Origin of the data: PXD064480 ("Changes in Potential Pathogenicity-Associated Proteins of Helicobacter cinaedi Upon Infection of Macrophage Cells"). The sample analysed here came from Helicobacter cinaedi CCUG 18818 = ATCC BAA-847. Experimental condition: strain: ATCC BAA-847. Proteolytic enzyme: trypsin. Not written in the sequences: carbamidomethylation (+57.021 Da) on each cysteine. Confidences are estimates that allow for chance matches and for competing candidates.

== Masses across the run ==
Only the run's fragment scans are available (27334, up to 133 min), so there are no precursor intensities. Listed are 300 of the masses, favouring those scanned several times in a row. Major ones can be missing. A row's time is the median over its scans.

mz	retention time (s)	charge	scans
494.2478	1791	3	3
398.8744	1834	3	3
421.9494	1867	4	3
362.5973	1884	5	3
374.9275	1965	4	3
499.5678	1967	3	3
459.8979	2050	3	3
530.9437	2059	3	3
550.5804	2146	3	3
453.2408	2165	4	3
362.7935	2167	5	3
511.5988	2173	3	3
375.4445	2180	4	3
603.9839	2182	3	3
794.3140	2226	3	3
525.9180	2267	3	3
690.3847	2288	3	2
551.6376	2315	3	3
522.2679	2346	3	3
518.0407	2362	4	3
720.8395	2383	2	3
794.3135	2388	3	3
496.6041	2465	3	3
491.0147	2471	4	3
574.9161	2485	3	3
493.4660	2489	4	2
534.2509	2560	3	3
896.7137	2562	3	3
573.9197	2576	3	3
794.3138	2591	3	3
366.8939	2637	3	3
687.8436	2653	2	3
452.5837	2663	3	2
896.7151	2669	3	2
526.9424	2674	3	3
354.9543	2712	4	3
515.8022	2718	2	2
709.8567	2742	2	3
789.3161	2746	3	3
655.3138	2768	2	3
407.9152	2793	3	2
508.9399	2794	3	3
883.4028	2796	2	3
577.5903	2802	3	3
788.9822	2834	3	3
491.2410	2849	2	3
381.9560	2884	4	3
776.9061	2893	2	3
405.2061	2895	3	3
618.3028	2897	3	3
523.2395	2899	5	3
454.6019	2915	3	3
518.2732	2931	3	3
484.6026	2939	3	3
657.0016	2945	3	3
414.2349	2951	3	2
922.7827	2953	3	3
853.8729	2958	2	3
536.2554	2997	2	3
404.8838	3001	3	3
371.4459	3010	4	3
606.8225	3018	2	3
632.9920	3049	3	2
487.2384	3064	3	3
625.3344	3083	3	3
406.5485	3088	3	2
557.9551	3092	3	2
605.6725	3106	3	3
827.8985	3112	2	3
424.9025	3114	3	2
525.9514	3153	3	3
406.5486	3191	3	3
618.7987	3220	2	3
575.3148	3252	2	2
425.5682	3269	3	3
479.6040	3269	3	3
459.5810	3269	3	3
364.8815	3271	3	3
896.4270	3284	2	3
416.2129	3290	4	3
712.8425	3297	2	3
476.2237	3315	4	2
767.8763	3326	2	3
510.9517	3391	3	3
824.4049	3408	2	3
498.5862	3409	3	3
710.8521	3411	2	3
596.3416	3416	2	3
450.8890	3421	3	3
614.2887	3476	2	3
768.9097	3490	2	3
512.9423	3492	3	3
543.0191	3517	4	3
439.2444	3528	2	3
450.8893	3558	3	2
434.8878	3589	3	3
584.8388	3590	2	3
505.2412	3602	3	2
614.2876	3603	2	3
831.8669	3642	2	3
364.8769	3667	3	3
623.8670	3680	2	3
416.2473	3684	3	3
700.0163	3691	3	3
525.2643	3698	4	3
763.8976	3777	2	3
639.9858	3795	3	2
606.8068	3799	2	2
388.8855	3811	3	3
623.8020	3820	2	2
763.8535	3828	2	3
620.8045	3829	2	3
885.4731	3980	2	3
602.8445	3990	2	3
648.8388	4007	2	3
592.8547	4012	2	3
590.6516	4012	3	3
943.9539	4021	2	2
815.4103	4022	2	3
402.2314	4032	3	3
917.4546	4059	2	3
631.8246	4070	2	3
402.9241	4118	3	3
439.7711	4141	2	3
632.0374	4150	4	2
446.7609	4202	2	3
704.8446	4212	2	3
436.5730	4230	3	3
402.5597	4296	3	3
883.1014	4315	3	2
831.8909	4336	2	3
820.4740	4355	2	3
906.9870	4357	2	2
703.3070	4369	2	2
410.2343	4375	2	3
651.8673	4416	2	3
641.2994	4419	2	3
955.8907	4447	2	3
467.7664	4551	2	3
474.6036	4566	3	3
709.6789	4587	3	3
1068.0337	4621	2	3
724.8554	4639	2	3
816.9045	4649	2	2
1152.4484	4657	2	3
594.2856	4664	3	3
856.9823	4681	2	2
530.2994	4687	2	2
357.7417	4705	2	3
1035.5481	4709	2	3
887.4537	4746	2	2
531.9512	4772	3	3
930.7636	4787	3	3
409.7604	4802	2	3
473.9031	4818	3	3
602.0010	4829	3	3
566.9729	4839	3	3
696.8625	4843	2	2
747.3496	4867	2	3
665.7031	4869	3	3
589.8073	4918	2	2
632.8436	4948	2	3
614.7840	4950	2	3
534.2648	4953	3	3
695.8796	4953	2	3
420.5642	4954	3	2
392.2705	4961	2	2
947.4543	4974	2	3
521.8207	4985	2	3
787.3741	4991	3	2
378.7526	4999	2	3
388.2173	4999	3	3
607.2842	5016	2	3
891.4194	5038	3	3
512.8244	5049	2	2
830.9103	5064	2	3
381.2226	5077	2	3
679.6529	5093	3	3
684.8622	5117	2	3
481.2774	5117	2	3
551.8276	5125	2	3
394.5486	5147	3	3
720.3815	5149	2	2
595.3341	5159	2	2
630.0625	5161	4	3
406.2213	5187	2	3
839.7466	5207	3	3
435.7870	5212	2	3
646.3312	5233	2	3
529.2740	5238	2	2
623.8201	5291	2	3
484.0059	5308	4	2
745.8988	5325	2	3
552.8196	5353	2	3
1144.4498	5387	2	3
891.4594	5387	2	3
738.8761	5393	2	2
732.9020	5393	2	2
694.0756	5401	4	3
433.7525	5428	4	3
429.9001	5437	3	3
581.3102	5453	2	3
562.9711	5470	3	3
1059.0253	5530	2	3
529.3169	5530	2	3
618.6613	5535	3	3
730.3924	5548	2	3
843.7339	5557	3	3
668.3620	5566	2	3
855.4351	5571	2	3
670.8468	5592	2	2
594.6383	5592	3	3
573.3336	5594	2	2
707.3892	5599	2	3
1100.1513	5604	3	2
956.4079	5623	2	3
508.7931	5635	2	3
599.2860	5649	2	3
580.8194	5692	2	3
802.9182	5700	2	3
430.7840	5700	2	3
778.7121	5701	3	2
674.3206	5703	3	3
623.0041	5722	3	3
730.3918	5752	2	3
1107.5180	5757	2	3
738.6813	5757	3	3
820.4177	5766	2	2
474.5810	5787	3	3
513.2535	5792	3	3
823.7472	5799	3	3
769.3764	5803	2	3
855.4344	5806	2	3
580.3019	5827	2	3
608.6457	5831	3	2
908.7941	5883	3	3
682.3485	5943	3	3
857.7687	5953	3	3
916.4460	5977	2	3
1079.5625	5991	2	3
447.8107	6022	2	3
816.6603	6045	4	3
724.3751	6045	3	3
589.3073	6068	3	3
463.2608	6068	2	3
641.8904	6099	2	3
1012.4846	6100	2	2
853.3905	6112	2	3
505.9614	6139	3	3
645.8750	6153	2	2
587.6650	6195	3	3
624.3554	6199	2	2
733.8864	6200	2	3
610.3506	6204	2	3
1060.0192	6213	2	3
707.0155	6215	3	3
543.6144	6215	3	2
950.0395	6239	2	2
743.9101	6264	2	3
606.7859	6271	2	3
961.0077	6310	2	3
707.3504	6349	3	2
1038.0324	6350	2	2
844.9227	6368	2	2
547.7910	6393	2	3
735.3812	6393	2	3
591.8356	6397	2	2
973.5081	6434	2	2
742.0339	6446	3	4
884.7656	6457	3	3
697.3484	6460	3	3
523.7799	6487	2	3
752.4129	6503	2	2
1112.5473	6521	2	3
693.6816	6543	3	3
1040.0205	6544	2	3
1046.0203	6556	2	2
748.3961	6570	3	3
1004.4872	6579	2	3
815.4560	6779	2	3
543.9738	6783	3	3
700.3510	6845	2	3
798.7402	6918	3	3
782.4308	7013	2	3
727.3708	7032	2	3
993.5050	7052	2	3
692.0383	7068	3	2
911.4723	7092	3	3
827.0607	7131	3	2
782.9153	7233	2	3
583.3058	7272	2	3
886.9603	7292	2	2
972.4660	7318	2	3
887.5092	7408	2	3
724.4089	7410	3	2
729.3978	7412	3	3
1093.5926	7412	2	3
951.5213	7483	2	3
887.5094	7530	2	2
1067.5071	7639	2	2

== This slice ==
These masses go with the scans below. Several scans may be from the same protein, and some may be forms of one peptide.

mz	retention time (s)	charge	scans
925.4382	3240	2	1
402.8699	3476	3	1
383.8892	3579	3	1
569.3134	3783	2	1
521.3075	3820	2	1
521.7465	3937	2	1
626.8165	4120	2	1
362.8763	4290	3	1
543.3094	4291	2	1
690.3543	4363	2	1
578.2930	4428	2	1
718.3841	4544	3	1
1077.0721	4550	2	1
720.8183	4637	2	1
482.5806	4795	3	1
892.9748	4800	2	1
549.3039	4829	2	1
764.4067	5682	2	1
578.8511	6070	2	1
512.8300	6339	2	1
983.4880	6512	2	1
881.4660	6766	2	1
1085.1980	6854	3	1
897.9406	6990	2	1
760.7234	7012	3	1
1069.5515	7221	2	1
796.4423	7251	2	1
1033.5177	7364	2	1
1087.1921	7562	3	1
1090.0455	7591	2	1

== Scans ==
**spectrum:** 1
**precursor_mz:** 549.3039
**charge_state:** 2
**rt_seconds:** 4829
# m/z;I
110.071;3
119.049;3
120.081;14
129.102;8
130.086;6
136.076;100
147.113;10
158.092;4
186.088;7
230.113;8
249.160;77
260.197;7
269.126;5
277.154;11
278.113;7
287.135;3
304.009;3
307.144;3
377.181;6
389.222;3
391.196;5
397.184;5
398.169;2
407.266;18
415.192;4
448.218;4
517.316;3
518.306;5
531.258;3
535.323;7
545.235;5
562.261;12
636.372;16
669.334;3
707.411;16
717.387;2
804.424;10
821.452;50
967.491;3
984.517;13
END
Candidate: LYNATQFLK
Confidence in the match: 99%
Assigned peaks: {"147.113": "y1", "260.197": "y2", "407.266": "y3", "535.323": "y4", "636.372": "y5", "707.411": "y6", "821.452": "y7", "984.517": "y8", "277.154": "b2", "391.196": "b3", "129.102": "y1-H2O", "130.086": "y1-NH3", "517.316": "y4-H2O", "804.424": "y7-NH3", "967.491": "y8-NH3", "249.160": "a2", "158.092": "internal NA-CO", "186.088": "internal NA", "230.113": "internal TQ", "269.126": "internal NAT-H2O", "278.113": "internal YN", "287.135": "internal NAT", "377.181": "internal TQF", "415.192": "internal NATQ", "448.218": "internal ATQF", "120.081": "imm F", "136.076": "imm Y"}

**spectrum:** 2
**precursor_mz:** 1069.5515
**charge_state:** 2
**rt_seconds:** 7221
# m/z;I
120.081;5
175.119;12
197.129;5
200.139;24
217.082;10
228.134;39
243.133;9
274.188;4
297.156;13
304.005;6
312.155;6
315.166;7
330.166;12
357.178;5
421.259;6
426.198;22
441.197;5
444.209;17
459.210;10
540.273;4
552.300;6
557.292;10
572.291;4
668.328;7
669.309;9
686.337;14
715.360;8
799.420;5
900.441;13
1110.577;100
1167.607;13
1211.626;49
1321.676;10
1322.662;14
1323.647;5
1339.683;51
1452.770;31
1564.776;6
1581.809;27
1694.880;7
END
Candidate: NLSEIEIQTPLGQYMFVR
Confidence in the match: 99%
Assigned peaks: {"175.119": "y1", "274.188": "y2", "421.259": "y3", "552.300": "y4", "715.360": "y5", "900.441": "y7", "1110.577": "y9", "1211.626": "y10", "1339.683": "y11", "1452.770": "y12", "1581.809": "y13", "1694.880": "y14", "228.134": "b2", "315.166": "b3", "444.209": "b4", "557.292": "b5", "686.337": "b6", "799.420": "b7", "1321.676": "y11-H2O", "1322.662": "y11-NH3", "1564.776": "y13-NH3", "297.156": "b3-H2O", "426.198": "b4-H2O", "668.328": "b6-H2O", "669.309": "b6-NH3", "200.139": "a2", "217.082": "internal SE", "243.133": "internal EI", "312.155": "internal LSE-H2O", "330.166": "internal LSE", "459.210": "internal SEIE", "120.081": "imm F"}

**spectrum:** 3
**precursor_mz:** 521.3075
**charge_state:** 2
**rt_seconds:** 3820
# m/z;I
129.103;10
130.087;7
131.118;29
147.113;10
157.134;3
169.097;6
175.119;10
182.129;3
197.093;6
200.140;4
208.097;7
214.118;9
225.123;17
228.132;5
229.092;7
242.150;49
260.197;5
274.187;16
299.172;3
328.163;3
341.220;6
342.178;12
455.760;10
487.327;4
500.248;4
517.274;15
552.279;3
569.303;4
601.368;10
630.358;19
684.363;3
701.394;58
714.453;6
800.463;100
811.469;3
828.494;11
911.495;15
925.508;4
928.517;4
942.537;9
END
Candidate: LQVAINEVR
Confidence in the match: 99%
Assigned peaks: {"175.119": "y1", "274.187": "y2", "517.274": "y4", "630.358": "y5", "701.394": "y6", "800.463": "y7", "928.517": "y8", "242.150": "b2", "341.220": "b3", "500.248": "y4-NH3", "684.363": "y6-NH3", "911.495": "y8-NH3", "455.760": "y8-H2O++", "225.123": "b2-NH3", "200.140": "internal QV-CO", "228.132": "internal QV", "299.172": "internal QVA"}

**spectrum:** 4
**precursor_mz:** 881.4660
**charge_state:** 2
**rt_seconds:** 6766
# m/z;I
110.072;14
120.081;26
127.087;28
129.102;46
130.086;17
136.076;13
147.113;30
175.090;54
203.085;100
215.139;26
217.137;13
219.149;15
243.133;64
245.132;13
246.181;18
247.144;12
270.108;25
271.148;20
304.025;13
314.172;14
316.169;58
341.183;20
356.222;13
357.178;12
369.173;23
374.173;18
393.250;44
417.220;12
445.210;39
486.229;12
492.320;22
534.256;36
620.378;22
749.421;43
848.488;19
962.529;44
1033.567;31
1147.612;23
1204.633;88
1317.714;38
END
Candidate: AMLELGNANVEQVFVK
Confidence in the match: 99%
Assigned peaks: {"147.113": "y1", "246.181": "y2", "393.250": "y3", "492.320": "y4", "620.378": "y5", "749.421": "y6", "848.488": "y7", "962.529": "y8", "1033.567": "y9", "1147.612": "y10", "1204.633": "y11", "1317.714": "y12", "203.085": "b2", "316.169": "b3", "445.210": "b4", "129.102": "y1-H2O", "130.086": "y1-NH3", "175.090": "a2", "417.220": "a4", "215.139": "internal LE-CO", "217.137": "internal ML-CO", "219.149": "internal VF-CO", "243.133": "internal LE", "245.132": "internal ML", "247.144": "internal VF", "357.178": "internal VEQ", "374.173": "internal MLE", "120.081": "imm F"}

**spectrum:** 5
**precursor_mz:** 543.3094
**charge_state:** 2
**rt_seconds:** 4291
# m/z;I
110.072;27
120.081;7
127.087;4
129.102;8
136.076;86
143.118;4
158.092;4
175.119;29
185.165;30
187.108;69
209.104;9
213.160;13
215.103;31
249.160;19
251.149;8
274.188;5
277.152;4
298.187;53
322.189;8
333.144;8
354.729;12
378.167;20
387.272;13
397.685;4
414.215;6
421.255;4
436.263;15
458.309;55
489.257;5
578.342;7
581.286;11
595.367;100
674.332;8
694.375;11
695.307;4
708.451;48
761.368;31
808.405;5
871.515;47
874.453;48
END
Candidate: DVYLHALVR
Confidence in the match: 99%
Assigned peaks: {"175.119": "y1", "274.188": "y2", "387.272": "y3", "458.309": "y4", "595.367": "y5", "298.187": "y5++", "708.451": "y6", "354.729": "y6++", "871.515": "y7", "436.263": "y7++", "215.103": "b2", "378.167": "b3", "158.092": "y1-NH3", "578.342": "y5-NH3", "187.108": "a2", "185.165": "internal LV-CO", "209.104": "internal HA", "213.160": "internal LV", "249.160": "internal YL-CO", "251.149": "internal LH", "277.152": "internal YL", "322.189": "internal LHA", "414.215": "internal YLH", "421.255": "internal HALV", "110.072": "imm H", "136.076": "imm Y"}

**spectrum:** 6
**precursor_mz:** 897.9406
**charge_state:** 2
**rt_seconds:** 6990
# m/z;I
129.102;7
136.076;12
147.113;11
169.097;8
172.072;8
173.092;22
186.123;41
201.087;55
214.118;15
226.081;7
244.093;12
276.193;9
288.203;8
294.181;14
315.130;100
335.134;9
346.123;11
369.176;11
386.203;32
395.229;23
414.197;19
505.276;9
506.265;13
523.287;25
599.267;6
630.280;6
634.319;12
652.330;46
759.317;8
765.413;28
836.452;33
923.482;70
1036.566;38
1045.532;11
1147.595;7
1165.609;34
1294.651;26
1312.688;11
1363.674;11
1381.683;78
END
Candidate: AENVSEELSAIEQTFK
Confidence in the match: 99%
Assigned peaks: {"147.113": "y1", "294.181": "y2", "395.229": "y3", "523.287": "y4", "652.330": "y5", "765.413": "y6", "836.452": "y7", "923.482": "y8", "1036.566": "y9", "1165.609": "y10", "1294.651": "y11", "1381.683": "y12", "201.087": "b2", "315.130": "b3", "414.197": "b4", "759.317": "b7", "129.102": "y1-H2O", "505.276": "y4-H2O", "506.265": "y4-NH3", "634.319": "y5-H2O", "1147.595": "y10-H2O", "1363.674": "y12-H2O", "173.092": "a2", "386.203": "a4", "186.123": "internal NV-CO", "214.118": "internal NV", "226.081": "internal EN-H2O", "244.093": "internal EN", "346.123": "internal SEE"}

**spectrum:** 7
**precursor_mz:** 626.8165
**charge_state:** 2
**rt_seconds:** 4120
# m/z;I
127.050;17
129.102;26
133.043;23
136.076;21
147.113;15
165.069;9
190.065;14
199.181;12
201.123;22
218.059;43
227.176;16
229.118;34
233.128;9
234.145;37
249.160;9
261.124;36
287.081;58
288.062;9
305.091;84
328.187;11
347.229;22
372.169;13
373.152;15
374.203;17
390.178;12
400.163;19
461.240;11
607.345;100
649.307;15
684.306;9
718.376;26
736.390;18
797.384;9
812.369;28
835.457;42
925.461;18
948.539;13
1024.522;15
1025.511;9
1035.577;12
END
Candidate: CGSIVEPYISK
Confidence in the match: 99%
Assigned peaks: {"147.113": "y1", "234.145": "y2", "347.229": "y3", "607.345": "y5", "736.390": "y6", "835.457": "y7", "948.539": "y8", "1035.577": "y9", "218.059": "b2", "305.091": "b3", "129.102": "y1-H2O", "718.376": "y6-H2O", "287.081": "b3-H2O", "400.163": "b4-H2O", "133.043": "a1", "190.065": "a2", "201.123": "internal SI", "229.118": "internal VE", "233.128": "internal PY-CO", "261.124": "internal PY", "461.240": "internal PYIS", "136.076": "imm Y"}

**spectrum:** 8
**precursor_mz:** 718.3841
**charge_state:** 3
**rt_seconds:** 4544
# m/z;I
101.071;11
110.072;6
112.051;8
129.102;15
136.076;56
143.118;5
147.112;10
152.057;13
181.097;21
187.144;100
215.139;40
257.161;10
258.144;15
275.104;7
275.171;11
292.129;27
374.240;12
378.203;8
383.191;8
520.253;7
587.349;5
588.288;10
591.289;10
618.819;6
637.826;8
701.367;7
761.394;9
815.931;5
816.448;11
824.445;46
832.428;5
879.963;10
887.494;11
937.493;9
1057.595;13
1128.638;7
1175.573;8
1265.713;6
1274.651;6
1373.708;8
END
Candidate: TLYQPGLDHAGIATQNVVQK
Confidence in the match: 99%
Assigned peaks: {"147.112": "y1", "275.171": "y2", "374.240": "y3", "587.349": "y5", "887.494": "y8", "1057.595": "y10", "1128.638": "y11", "824.445": "y16++", "215.139": "b2", "378.203": "b3", "129.102": "y1-H2O", "257.161": "y2-H2O", "258.144": "y2-NH3", "815.931": "y16-NH3++", "879.963": "y17-NH3++", "187.144": "a2", "292.129": "internal YQ", "383.191": "internal PGLD", "520.253": "internal PGLDH", "591.289": "internal PGLDHA", "101.071": "imm Q", "110.072": "imm H", "136.076": "imm Y"}

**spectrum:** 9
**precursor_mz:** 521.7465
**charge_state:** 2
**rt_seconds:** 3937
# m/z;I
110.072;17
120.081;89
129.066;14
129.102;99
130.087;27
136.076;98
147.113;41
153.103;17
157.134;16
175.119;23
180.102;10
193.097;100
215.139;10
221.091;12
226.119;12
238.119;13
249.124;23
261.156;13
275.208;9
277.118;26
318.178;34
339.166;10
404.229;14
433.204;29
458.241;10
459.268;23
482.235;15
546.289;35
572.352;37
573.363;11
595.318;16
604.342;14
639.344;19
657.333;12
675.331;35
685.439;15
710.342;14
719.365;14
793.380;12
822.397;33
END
Candidate: GYFEIDGNK
Confidence in the match: 99%
Assigned peaks: {"147.113": "y1", "261.156": "y2", "318.178": "y3", "433.204": "y4", "546.289": "y5", "675.331": "y6", "822.397": "y7", "221.091": "b2", "129.102": "y1-H2O", "130.087": "y1-NH3", "193.097": "a2", "249.124": "internal FE-CO", "277.118": "internal FE", "120.081": "imm F", "136.076": "imm Y"}

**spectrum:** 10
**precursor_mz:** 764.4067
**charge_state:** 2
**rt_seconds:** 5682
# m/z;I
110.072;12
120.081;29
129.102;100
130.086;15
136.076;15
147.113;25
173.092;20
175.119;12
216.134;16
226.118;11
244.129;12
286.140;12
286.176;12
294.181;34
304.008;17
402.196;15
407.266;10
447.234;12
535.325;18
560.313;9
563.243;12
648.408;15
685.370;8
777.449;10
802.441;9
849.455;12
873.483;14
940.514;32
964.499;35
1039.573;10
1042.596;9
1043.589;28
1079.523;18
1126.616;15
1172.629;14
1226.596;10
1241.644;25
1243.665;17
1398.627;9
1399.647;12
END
Candidate: ASKDSVYELGAIFK
Confidence in the match: 99%
Assigned peaks: {"147.113": "y1", "294.181": "y2", "407.266": "y3", "535.325": "y5", "648.408": "y6", "777.449": "y7", "940.514": "y8", "1039.573": "y9", "1126.616": "y10", "1241.644": "y11", "685.370": "y12++", "402.196": "b4", "129.102": "y1-H2O", "130.086": "y1-NH3", "120.081": "imm F", "136.076": "imm Y"}

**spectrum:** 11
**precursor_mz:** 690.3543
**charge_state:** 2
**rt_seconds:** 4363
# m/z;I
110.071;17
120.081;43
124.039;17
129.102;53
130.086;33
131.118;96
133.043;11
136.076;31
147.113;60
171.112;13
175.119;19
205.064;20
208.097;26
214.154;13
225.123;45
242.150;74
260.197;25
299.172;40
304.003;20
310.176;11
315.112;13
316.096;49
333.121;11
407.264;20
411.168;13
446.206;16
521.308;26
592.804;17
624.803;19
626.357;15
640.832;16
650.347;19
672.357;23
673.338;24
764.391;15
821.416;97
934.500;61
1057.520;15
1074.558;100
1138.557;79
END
Candidate: LQGM[+15.9949]LGNENFIK
Confidence in the match: 99%
Assigned peaks: {"147.113": "y1", "260.197": "y2", "407.264": "y3", "521.308": "y4", "650.347": "y5", "764.391": "y6", "821.416": "y7", "934.500": "y8", "1138.557": "y10", "242.150": "b2", "299.172": "b3", "446.206": "b4", "129.102": "y1-H2O", "130.086": "y1-NH3", "1074.558": "y10-CH4SO", "624.803": "y11-H2O++", "225.123": "b2-NH3", "214.154": "a2", "171.112": "internal LG", "205.064": "internal GM[+15.9949]", "333.121": "internal QGM[+15.9949]", "120.081": "imm F"}

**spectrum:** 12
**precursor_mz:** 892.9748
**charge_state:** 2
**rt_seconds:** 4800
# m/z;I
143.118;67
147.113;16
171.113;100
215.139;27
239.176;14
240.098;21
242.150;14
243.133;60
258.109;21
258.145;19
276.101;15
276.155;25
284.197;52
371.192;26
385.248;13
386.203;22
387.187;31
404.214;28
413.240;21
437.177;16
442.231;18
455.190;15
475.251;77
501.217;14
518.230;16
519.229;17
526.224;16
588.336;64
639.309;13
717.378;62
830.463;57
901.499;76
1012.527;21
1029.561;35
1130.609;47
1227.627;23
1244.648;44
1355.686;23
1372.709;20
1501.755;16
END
Candidate: AVLEQNTQALELAQEK
Confidence in the match: 99%
Assigned peaks: {"147.113": "y1", "276.155": "y2", "404.214": "y3", "475.251": "y4", "588.336": "y5", "717.378": "y6", "830.463": "y7", "901.499": "y8", "1029.561": "y9", "1130.609": "y10", "1244.648": "y11", "1372.709": "y12", "1501.755": "y13", "171.113": "b2", "284.197": "b3", "413.240": "b4", "258.145": "y2-H2O", "386.203": "y3-H2O", "387.187": "y3-NH3", "1012.527": "y9-NH3", "1227.627": "y11-NH3", "1355.686": "y12-NH3", "143.118": "a2", "215.139": "internal LE-CO", "240.098": "internal EQ-H2O", "243.133": "internal LE", "258.109": "internal EQ", "371.192": "internal LEQ", "442.231": "internal QALE"}

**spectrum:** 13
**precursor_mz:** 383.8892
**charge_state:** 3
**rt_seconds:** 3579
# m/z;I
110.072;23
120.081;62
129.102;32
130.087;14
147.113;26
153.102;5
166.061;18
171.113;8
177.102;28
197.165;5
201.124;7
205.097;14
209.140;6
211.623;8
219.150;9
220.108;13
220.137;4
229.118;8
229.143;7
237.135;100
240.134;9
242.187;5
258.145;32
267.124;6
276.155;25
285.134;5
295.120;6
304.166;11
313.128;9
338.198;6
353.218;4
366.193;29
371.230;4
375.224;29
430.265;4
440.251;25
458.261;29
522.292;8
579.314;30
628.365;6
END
Candidate: KLESLGFVEK
Confidence in the match: 99%
Assigned peaks: {"147.113": "y1", "276.155": "y2", "375.224": "y3", "522.292": "y4", "579.314": "y5", "242.187": "b2", "371.230": "b3", "458.261": "b4", "628.365": "b6", "129.102": "y1-H2O", "130.087": "y1-NH3", "258.145": "y2-H2O", "353.218": "b3-H2O", "440.251": "b4-H2O", "430.265": "a4", "171.113": "internal LG", "177.102": "internal GF-CO", "201.124": "internal SL", "205.097": "internal GF", "229.118": "internal VE", "304.166": "internal GFV", "120.081": "imm F"}

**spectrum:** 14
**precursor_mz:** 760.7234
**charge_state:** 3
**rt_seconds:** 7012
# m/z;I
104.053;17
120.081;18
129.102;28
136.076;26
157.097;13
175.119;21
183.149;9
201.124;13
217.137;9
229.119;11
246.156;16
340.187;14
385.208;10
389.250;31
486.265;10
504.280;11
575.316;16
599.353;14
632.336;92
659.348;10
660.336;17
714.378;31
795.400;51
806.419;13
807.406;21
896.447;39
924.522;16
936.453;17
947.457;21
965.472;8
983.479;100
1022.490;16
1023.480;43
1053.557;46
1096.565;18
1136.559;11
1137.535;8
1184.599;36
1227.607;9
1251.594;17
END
Candidate: SKGNVIDPLEMISTYGADTLR
Confidence in the match: 99%
Assigned peaks: {"175.119": "y1", "389.250": "y3", "504.280": "y4", "575.316": "y5", "632.336": "y6", "795.400": "y7", "896.447": "y8", "983.479": "y9", "1096.565": "y10", "1227.607": "y11", "486.265": "b5", "599.353": "b6", "714.378": "b7", "924.522": "b9", "1053.557": "b10", "1184.599": "b11", "965.472": "y9-H2O", "201.124": "internal IS", "229.119": "internal ID", "340.187": "internal PLE", "104.053": "imm M", "136.076": "imm Y"}

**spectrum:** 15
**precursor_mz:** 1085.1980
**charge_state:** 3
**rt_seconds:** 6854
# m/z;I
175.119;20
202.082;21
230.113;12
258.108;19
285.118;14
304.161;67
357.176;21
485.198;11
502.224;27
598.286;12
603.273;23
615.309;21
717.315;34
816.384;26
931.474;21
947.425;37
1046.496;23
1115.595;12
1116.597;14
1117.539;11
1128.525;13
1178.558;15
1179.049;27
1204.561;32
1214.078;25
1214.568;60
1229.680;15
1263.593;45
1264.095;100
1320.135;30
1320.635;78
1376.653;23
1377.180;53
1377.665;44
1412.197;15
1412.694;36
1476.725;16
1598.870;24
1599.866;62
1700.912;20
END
Candidate: NSTQALIVATTRPETFFGDSAVMVNPSDER
Confidence in the match: 99%
Assigned peaks: {"175.119": "y1", "304.161": "y2", "603.273": "y5", "717.315": "y6", "816.384": "y7", "947.425": "y8", "1046.496": "y9", "1117.539": "y10", "1204.561": "y11", "1263.593": "y23++", "1320.135": "y24++", "1412.197": "y26++", "202.082": "b2", "502.224": "b5", "615.309": "b6", "285.118": "b3-H2O", "485.198": "b5-NH3", "598.286": "b6-NH3", "230.113": "internal TQ", "1264.095": "y23++ M+1", "1320.635": "y24++ M+1", "1412.694": "y26++ M+1"}

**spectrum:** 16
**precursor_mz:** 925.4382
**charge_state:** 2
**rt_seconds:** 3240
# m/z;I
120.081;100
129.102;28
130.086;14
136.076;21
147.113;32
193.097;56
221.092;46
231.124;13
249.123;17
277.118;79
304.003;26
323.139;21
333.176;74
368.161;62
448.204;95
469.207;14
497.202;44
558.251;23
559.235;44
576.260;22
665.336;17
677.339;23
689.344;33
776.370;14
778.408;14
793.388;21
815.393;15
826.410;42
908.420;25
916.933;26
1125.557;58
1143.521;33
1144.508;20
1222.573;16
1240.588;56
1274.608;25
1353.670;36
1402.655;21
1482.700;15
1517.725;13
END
Against scan 9, this peptide measures about 807.38 Da heavier. Recurring here: scan 9's b2 and y1. Shifted by that mass: that scan's y3 to 1125.557 (y10 here), y4 to 1240.588 (y11 here), y5 to 1353.670 (y12 here), y6 to 1482.700 (y13 here).
Candidate: GYFEIDGNKHIQN[+0.9840]GEK
Confidence in the match: 99%
Assigned peaks: {"147.113": "y1", "333.176": "y3", "448.204": "y4", "576.260": "y5", "689.344": "y6", "826.410": "y7", "1125.557": "y10", "1240.588": "y11", "1353.670": "y12", "677.339": "y12++", "1482.700": "y13", "815.393": "y14++", "221.092": "b2", "368.161": "b3", "497.202": "b4", "1274.608": "b11", "1402.655": "b12", "129.102": "y1-H2O", "130.086": "y1-NH3", "558.251": "y5-H2O", "559.235": "y5-NH3", "1222.573": "y11-H2O", "1143.521": "b10-H2O", "1144.508": "b10-NH3", "193.097": "a2", "469.207": "a4", "916.933": "precursor-NH3++", "249.123": "internal FE-CO", "277.118": "internal FE", "120.081": "imm F", "136.076": "imm Y"}

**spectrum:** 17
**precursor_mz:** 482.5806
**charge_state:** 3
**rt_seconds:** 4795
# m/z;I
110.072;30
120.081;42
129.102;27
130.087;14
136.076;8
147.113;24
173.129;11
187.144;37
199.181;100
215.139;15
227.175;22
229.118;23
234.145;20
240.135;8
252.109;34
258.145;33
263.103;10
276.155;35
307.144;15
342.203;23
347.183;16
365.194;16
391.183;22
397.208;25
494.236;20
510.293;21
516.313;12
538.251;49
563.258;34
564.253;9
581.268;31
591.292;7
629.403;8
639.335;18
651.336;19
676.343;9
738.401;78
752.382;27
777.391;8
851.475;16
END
Candidate: HNLESITIFDEK
Confidence in the match: 99%
Assigned peaks: {"147.113": "y1", "276.155": "y2", "391.183": "y3", "538.251": "y4", "651.336": "y5", "752.382": "y6", "252.109": "b2", "365.194": "b3", "494.236": "b4", "581.268": "b5", "129.102": "y1-H2O", "130.087": "y1-NH3", "258.145": "y2-H2O", "347.183": "b3-H2O", "563.258": "b5-H2O", "676.343": "b6-H2O", "777.391": "b7-H2O", "187.144": "internal IT-CO", "215.139": "internal IT", "263.103": "internal FD", "110.072": "imm H", "120.081": "imm F"}
Probable second peptide in the scan: LIVELYSK/2 at m/z 482.79, with b2 227.175, y2 234.145, y3 397.208, y4 510.293, y5 639.335, y6 738.401

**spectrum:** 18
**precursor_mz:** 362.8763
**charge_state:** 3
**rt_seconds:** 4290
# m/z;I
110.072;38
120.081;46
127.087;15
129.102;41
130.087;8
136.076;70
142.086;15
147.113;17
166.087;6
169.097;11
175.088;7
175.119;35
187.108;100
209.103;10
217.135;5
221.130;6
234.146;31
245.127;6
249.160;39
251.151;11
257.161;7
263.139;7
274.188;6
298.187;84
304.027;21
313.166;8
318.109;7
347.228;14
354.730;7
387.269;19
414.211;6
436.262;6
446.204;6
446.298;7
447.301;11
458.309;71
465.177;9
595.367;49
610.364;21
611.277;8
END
Candidate: DVYLHALVR via the M+1 peak
Confidence in the match: 99%
Assigned peaks: {"175.119": "y1", "274.188": "y2", "387.269": "y3", "458.309": "y4", "595.367": "y5", "298.187": "y5++", "354.730": "y6++", "436.262": "y7++", "257.161": "y2-NH3", "187.108": "a2", "209.103": "internal HA", "251.151": "internal LH", "263.139": "internal VY", "414.211": "internal YLH", "110.072": "imm H", "136.076": "imm Y"}

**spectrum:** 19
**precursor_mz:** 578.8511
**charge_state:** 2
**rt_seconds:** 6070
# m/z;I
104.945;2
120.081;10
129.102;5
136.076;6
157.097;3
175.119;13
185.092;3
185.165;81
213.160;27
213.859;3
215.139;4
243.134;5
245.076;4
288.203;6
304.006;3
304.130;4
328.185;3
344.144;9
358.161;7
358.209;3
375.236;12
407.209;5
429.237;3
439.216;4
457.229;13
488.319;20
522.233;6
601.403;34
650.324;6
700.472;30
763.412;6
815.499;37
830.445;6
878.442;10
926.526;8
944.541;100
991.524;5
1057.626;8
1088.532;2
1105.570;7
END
Candidate: VIEDVIISIR
Confidence in the match: 99%
Assigned peaks: {"175.119": "y1", "288.203": "y2", "375.236": "y3", "488.319": "y4", "601.403": "y5", "700.472": "y6", "815.499": "y7", "944.541": "y8", "1057.626": "y9", "213.160": "b2", "457.229": "b4", "358.209": "y3-NH3", "926.526": "y8-H2O", "439.216": "b4-H2O", "185.165": "a2", "429.237": "a4", "215.139": "internal IE-CO", "243.134": "internal IE", "245.076": "internal ED", "328.185": "internal DVI", "344.144": "internal EDV", "358.161": "internal IED"}

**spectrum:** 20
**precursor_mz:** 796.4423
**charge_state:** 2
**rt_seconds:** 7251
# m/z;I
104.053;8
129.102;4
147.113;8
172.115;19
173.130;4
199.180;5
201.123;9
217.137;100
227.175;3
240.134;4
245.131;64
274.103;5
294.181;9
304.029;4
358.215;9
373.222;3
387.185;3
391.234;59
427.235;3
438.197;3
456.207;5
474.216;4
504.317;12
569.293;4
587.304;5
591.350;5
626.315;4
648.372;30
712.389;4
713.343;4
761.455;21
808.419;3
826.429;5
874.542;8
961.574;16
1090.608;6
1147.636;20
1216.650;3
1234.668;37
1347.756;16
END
Candidate: MLLSGESLLGSLPFK
Confidence in the match: 99%
Assigned peaks: {"147.113": "y1", "294.181": "y2", "391.234": "y3", "504.317": "y4", "591.350": "y5", "648.372": "y6", "761.455": "y7", "874.542": "y8", "961.574": "y9", "1090.608": "y10", "1147.636": "y11", "1234.668": "y12", "1347.756": "y13", "245.131": "b2", "358.215": "b3", "129.102": "y1-H2O", "373.222": "y3-H2O", "1216.650": "y12-H2O", "427.235": "b4-H2O", "217.137": "a2", "173.130": "internal LS-CO", "199.180": "internal LL-CO", "201.123": "internal LS", "227.175": "internal LL", "274.103": "internal SGE", "387.185": "internal LSGE", "104.053": "imm M"}

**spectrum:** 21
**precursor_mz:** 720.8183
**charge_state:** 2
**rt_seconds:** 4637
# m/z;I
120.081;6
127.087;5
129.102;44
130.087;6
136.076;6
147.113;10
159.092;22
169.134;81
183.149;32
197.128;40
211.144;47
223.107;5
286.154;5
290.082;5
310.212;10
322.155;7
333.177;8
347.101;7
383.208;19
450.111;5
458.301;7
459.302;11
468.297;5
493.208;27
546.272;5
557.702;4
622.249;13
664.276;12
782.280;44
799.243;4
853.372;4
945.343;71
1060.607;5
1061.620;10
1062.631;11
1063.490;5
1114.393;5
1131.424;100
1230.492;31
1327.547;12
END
Candidate: IPVWYCECGEK
Confidence in the match: 99%
Assigned peaks: {"147.113": "y1", "333.177": "y3", "493.208": "y4", "622.249": "y5", "782.280": "y6", "945.343": "y7", "1131.424": "y8", "1230.492": "y9", "1327.547": "y10", "664.276": "y10++", "211.144": "b2", "310.212": "b3", "129.102": "y1-H2O", "130.087": "y1-NH3", "1114.393": "y8-NH3", "557.702": "y8-NH3++", "183.149": "a2", "169.134": "internal PV-CO", "197.128": "internal PV", "286.154": "internal VW", "290.082": "internal CE", "347.101": "internal ECG", "383.208": "internal PVW", "450.111": "internal CEC", "546.272": "internal PVWY", "136.076": "imm Y", "159.092": "imm W"}

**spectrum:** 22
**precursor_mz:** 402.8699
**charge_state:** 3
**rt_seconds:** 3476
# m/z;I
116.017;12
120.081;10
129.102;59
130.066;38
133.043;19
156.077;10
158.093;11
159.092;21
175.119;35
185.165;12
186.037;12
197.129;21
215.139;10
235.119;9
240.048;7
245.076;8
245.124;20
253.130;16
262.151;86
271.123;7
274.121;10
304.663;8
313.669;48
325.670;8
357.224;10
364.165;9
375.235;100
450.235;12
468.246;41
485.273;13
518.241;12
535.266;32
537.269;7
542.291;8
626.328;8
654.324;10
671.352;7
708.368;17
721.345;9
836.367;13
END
Candidate: ELKDWCISR
Confidence in the match: 99%
Assigned peaks: {"175.119": "y1", "262.151": "y2", "375.235": "y3", "535.266": "y4", "721.345": "y5", "836.367": "y6", "158.093": "y1-NH3", "245.124": "y2-NH3", "357.224": "y3-H2O", "518.241": "y4-NH3", "468.246": "b4-H2O", "235.119": "b4-NH3++", "654.324": "b5-H2O", "215.139": "a2", "274.121": "internal CI", "133.043": "imm C(cam)", "159.092": "imm W"}

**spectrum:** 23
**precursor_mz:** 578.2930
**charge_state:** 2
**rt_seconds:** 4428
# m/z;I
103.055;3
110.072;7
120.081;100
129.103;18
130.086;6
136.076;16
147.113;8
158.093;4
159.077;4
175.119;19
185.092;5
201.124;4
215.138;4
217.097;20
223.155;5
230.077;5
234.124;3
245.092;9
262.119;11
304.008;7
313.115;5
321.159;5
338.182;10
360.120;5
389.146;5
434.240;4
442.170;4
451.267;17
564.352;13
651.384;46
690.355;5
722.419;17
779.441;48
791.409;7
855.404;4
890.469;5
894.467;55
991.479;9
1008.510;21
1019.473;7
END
Candidate: FNDGASILYR
Confidence in the match: 99%
Assigned peaks: {"175.119": "y1", "338.182": "y2", "451.267": "y3", "564.352": "y4", "651.384": "y5", "722.419": "y6", "779.441": "y7", "894.467": "y8", "1008.510": "y9", "262.119": "b2", "158.093": "y1-NH3", "321.159": "y2-NH3", "434.240": "y3-NH3", "991.479": "y9-NH3", "245.092": "b2-NH3", "360.120": "b3-NH3", "234.124": "a2", "159.077": "internal AS", "201.124": "internal SI", "230.077": "internal ND", "120.081": "imm F", "136.076": "imm Y"}

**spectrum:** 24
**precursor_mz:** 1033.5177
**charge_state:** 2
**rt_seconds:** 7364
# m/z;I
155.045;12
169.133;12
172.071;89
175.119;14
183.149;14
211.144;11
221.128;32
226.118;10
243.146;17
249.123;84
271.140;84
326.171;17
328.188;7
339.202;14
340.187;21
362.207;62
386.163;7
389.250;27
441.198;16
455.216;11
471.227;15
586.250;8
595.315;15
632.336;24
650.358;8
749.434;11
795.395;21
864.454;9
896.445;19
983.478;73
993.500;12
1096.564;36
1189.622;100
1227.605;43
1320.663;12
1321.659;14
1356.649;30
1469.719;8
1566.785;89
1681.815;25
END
Candidate: GNVIDPLEMISTYGADTLR via the M+1 peak
Confidence in the match: 99%
Assigned peaks: {"175.119": "y1", "389.250": "y3", "632.336": "y6", "795.395": "y7", "896.445": "y8", "983.478": "y9", "1096.564": "y10", "1227.605": "y11", "1356.649": "y12", "1469.719": "y13", "1566.785": "y14", "1681.815": "y15", "172.071": "b2", "271.140": "b3", "155.045": "b2-NH3", "243.146": "a3", "183.149": "internal PL-CO", "211.144": "internal PL", "326.171": "internal IDP", "328.188": "internal VID", "340.187": "internal PLE", "455.216": "internal DPLE", "471.227": "internal PLEM"}

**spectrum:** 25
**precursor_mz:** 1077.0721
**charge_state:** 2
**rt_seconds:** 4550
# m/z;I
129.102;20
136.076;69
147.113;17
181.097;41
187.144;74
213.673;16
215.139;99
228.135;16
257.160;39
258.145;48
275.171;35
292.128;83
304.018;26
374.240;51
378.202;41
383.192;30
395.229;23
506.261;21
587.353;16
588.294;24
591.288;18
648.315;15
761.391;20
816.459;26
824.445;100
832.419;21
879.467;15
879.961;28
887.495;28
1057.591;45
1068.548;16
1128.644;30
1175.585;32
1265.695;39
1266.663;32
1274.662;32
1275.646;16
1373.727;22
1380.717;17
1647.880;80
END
Same neutral mass as scan 8, at another charge and at about the same time. Shared peaks include scan 8's y1, y2, y3, y5, y8, y10, y11 and y16++.
Candidate: TLYQPGLDHAGIATQNVVQK
Confidence in the match: 99%
Assigned peaks: {"147.113": "y1", "275.171": "y2", "374.240": "y3", "587.353": "y5", "816.459": "y7", "887.495": "y8", "1057.591": "y10", "1128.644": "y11", "1265.695": "y12", "1380.717": "y13", "1647.880": "y16", "824.445": "y16++", "215.139": "b2", "378.202": "b3", "506.261": "b4", "129.102": "y1-H2O", "257.160": "y2-H2O", "258.145": "y2-NH3", "879.467": "y17-H2O++", "879.961": "y17-NH3++", "187.144": "a2", "1068.548": "precursor-NH3++", "228.135": "internal VQ", "292.128": "internal YQ", "383.192": "internal PGLD", "591.288": "internal PGLDHA", "136.076": "imm Y"}

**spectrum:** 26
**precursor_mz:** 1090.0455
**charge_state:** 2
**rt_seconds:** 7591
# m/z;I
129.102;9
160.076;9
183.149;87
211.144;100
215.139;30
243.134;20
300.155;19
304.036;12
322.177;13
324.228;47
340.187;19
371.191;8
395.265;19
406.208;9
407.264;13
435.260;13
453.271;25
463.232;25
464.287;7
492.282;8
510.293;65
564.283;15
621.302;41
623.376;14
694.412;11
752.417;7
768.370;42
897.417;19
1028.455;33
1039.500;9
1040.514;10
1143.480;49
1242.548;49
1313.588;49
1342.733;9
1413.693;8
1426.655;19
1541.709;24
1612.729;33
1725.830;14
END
Candidate: EIPIIADLAVDMEFGTGCVK via the M+1 peak
Confidence in the match: 99%
Assigned peaks: {"406.208": "y3", "463.232": "y4", "564.283": "y5", "621.302": "y6", "768.370": "y7", "897.417": "y8", "1028.455": "y9", "1143.480": "y10", "1242.548": "y11", "1313.588": "y12", "1426.655": "y13", "1541.709": "y14", "1612.729": "y15", "1725.830": "y16", "243.134": "b2", "340.187": "b3", "453.271": "b4", "752.417": "b7", "129.102": "y1-H2O", "322.177": "b3-H2O", "435.260": "b4-H2O", "215.139": "a2", "183.149": "internal IP-CO", "211.144": "internal IP", "300.155": "internal IAD", "324.228": "internal IPI", "371.191": "internal ADLA", "395.265": "internal PIIA", "510.293": "internal PIIAD", "623.376": "internal PIIADL"}

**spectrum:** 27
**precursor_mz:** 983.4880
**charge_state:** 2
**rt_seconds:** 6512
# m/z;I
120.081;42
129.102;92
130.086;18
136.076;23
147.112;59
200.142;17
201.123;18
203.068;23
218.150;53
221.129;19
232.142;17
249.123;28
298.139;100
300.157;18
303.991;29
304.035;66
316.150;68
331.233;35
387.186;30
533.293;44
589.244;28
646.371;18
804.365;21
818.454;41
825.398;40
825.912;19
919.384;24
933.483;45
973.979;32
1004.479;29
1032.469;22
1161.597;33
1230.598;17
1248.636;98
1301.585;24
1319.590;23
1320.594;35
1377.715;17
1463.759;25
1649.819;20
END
Candidate: no peptide assigned

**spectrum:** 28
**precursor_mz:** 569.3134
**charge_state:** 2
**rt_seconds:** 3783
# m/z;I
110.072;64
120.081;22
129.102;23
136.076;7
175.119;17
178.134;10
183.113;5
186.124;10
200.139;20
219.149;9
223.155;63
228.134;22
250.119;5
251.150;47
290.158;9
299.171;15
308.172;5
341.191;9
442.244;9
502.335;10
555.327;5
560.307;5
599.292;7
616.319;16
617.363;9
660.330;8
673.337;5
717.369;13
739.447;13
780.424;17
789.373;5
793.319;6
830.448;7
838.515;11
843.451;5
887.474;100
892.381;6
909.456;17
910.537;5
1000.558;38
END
Candidate: HLGITPAWSR
Confidence in the match: 99%
Assigned peaks: {"175.119": "y1", "616.319": "y5", "717.369": "y6", "830.448": "y7", "887.474": "y8", "1000.558": "y9", "251.150": "b2", "308.172": "b3", "599.292": "y5-NH3", "290.158": "b3-H2O", "223.155": "a2", "560.307": "precursor-H2O++", "110.072": "imm H"}

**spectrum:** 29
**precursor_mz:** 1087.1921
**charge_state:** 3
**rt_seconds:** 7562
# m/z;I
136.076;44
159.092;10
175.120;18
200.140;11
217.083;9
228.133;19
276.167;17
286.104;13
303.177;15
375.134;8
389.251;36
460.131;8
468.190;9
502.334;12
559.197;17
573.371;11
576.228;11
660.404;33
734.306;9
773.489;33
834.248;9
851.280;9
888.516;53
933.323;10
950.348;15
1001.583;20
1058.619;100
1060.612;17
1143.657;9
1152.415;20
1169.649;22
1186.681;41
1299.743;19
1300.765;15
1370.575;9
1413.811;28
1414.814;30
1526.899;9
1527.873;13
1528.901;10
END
Candidate: QMGCVCDVSDLSESYINLQGIDLSAILTR via the M+2 peak
Confidence in the match: 99%
Assigned peaks: {"175.120": "y1", "276.167": "y2", "389.251": "y3", "502.334": "y4", "573.371": "y5", "660.404": "y6", "773.489": "y7", "888.516": "y8", "1058.619": "y10", "1186.681": "y11", "1413.811": "y13", "1526.899": "y14", "576.228": "b5", "851.280": "b7", "950.348": "b8", "1152.415": "b10", "1169.649": "y11-NH3", "460.131": "b4-NH3", "559.197": "b5-NH3", "834.248": "b7-NH3", "933.323": "b8-NH3", "200.140": "internal IN-CO", "217.083": "internal SE", "228.133": "internal IN", "375.134": "internal VCD", "136.076": "imm Y", "1414.814": "y13 M+1"}

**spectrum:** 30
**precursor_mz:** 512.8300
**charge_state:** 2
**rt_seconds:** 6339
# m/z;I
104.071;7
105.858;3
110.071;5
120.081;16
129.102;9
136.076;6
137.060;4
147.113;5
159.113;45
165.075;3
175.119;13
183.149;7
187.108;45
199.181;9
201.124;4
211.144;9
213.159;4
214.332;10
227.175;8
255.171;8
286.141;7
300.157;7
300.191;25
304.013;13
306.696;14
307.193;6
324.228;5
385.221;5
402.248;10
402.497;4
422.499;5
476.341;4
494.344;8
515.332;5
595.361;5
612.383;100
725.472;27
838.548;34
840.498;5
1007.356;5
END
Candidate: SVILPLLNR
Confidence in the match: 99%
Assigned peaks: {"175.119": "y1", "402.248": "y3", "515.332": "y4", "612.383": "y5", "306.696": "y5++", "725.472": "y6", "838.548": "y7", "187.108": "b2", "300.191": "b3", "385.221": "y3-NH3", "595.361": "y5-NH3", "159.113": "a2", "183.149": "internal LP-CO", "199.181": "internal IL-CO", "211.144": "internal LP", "213.159": "internal VI", "227.175": "internal IL", "324.228": "internal ILP"}

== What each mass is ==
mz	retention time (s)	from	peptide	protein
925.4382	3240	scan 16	GYFEIDGNKHIQN[+0.9840]GEK	valS
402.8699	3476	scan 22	ELKDWCISR	valS
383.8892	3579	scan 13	KLESLGFVEK	valS
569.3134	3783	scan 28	HLGITPAWSR	valS
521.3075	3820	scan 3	LQVAINEVR	valS
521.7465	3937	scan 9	GYFEIDGNK	valS
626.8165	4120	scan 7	CGSIVEPYISK	valS
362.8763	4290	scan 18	DVYLHALVR via the M+1 peak	valS
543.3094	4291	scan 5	DVYLHALVR	valS
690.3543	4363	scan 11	LQGM[+15.9949]LGNENFIK	valS
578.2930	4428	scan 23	FNDGASILYR	valS
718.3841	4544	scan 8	TLYQPGLDHAGIATQNVVQK	valS
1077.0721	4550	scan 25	TLYQPGLDHAGIATQNVVQK	valS
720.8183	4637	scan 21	IPVWYCECGEK	valS
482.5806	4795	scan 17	HNLESITIFDEK	valS
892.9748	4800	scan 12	AVLEQNTQALELAQEK	valS
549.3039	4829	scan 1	LYNATQFLK	valS
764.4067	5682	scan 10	ASKDSVYELGAIFK	valS
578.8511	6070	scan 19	VIEDVIISIR	valS
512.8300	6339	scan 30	SVILPLLNR	valS
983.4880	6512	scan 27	unknown	-
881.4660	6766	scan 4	AMLELGNANVEQVFVK	valS
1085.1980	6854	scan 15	NSTQALIVATTRPETFFGDSAVMVNPSDER	valS
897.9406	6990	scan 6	AENVSEELSAIEQTFK	valS
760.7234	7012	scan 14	SKGNVIDPLEMISTYGADTLR	valS
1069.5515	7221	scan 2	NLSEIEIQTPLGQYMFVR	valS
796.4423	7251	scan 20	MLLSGESLLGSLPFK	valS
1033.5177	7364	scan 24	GNVIDPLEMISTYGADTLR via the M+1 peak	valS
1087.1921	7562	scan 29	QMGCVCDVSDLSESYINLQGIDLSAILTR via the M+2 peak	valS
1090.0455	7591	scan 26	EIPIIADLAVDMEFGTGCVK via the M+1 peak	valS

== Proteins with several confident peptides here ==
- Scans 1, 2, 3, 4, 5, 6, 7, 8, 9, 10, 11, 12, 13, 14, 15, 16, 17, 18, 19, 20, 21, 22, 23, 24, 25, 26, 28, 29 and 30: 27 peptides of Valine--tRNA ligase (valS, A0AAI8QG67). These scans cover residues 28-43, 82-101, 139-148, 213-242, 250-278, 294-305, 330-339, 353-363, 401-409, 417-427, 519-542, 552-572, 602-610, 629-655, 663-672, 688-701, 741-766, 770-785, 815-843, 858-869 and 874-889 of its 903 residues.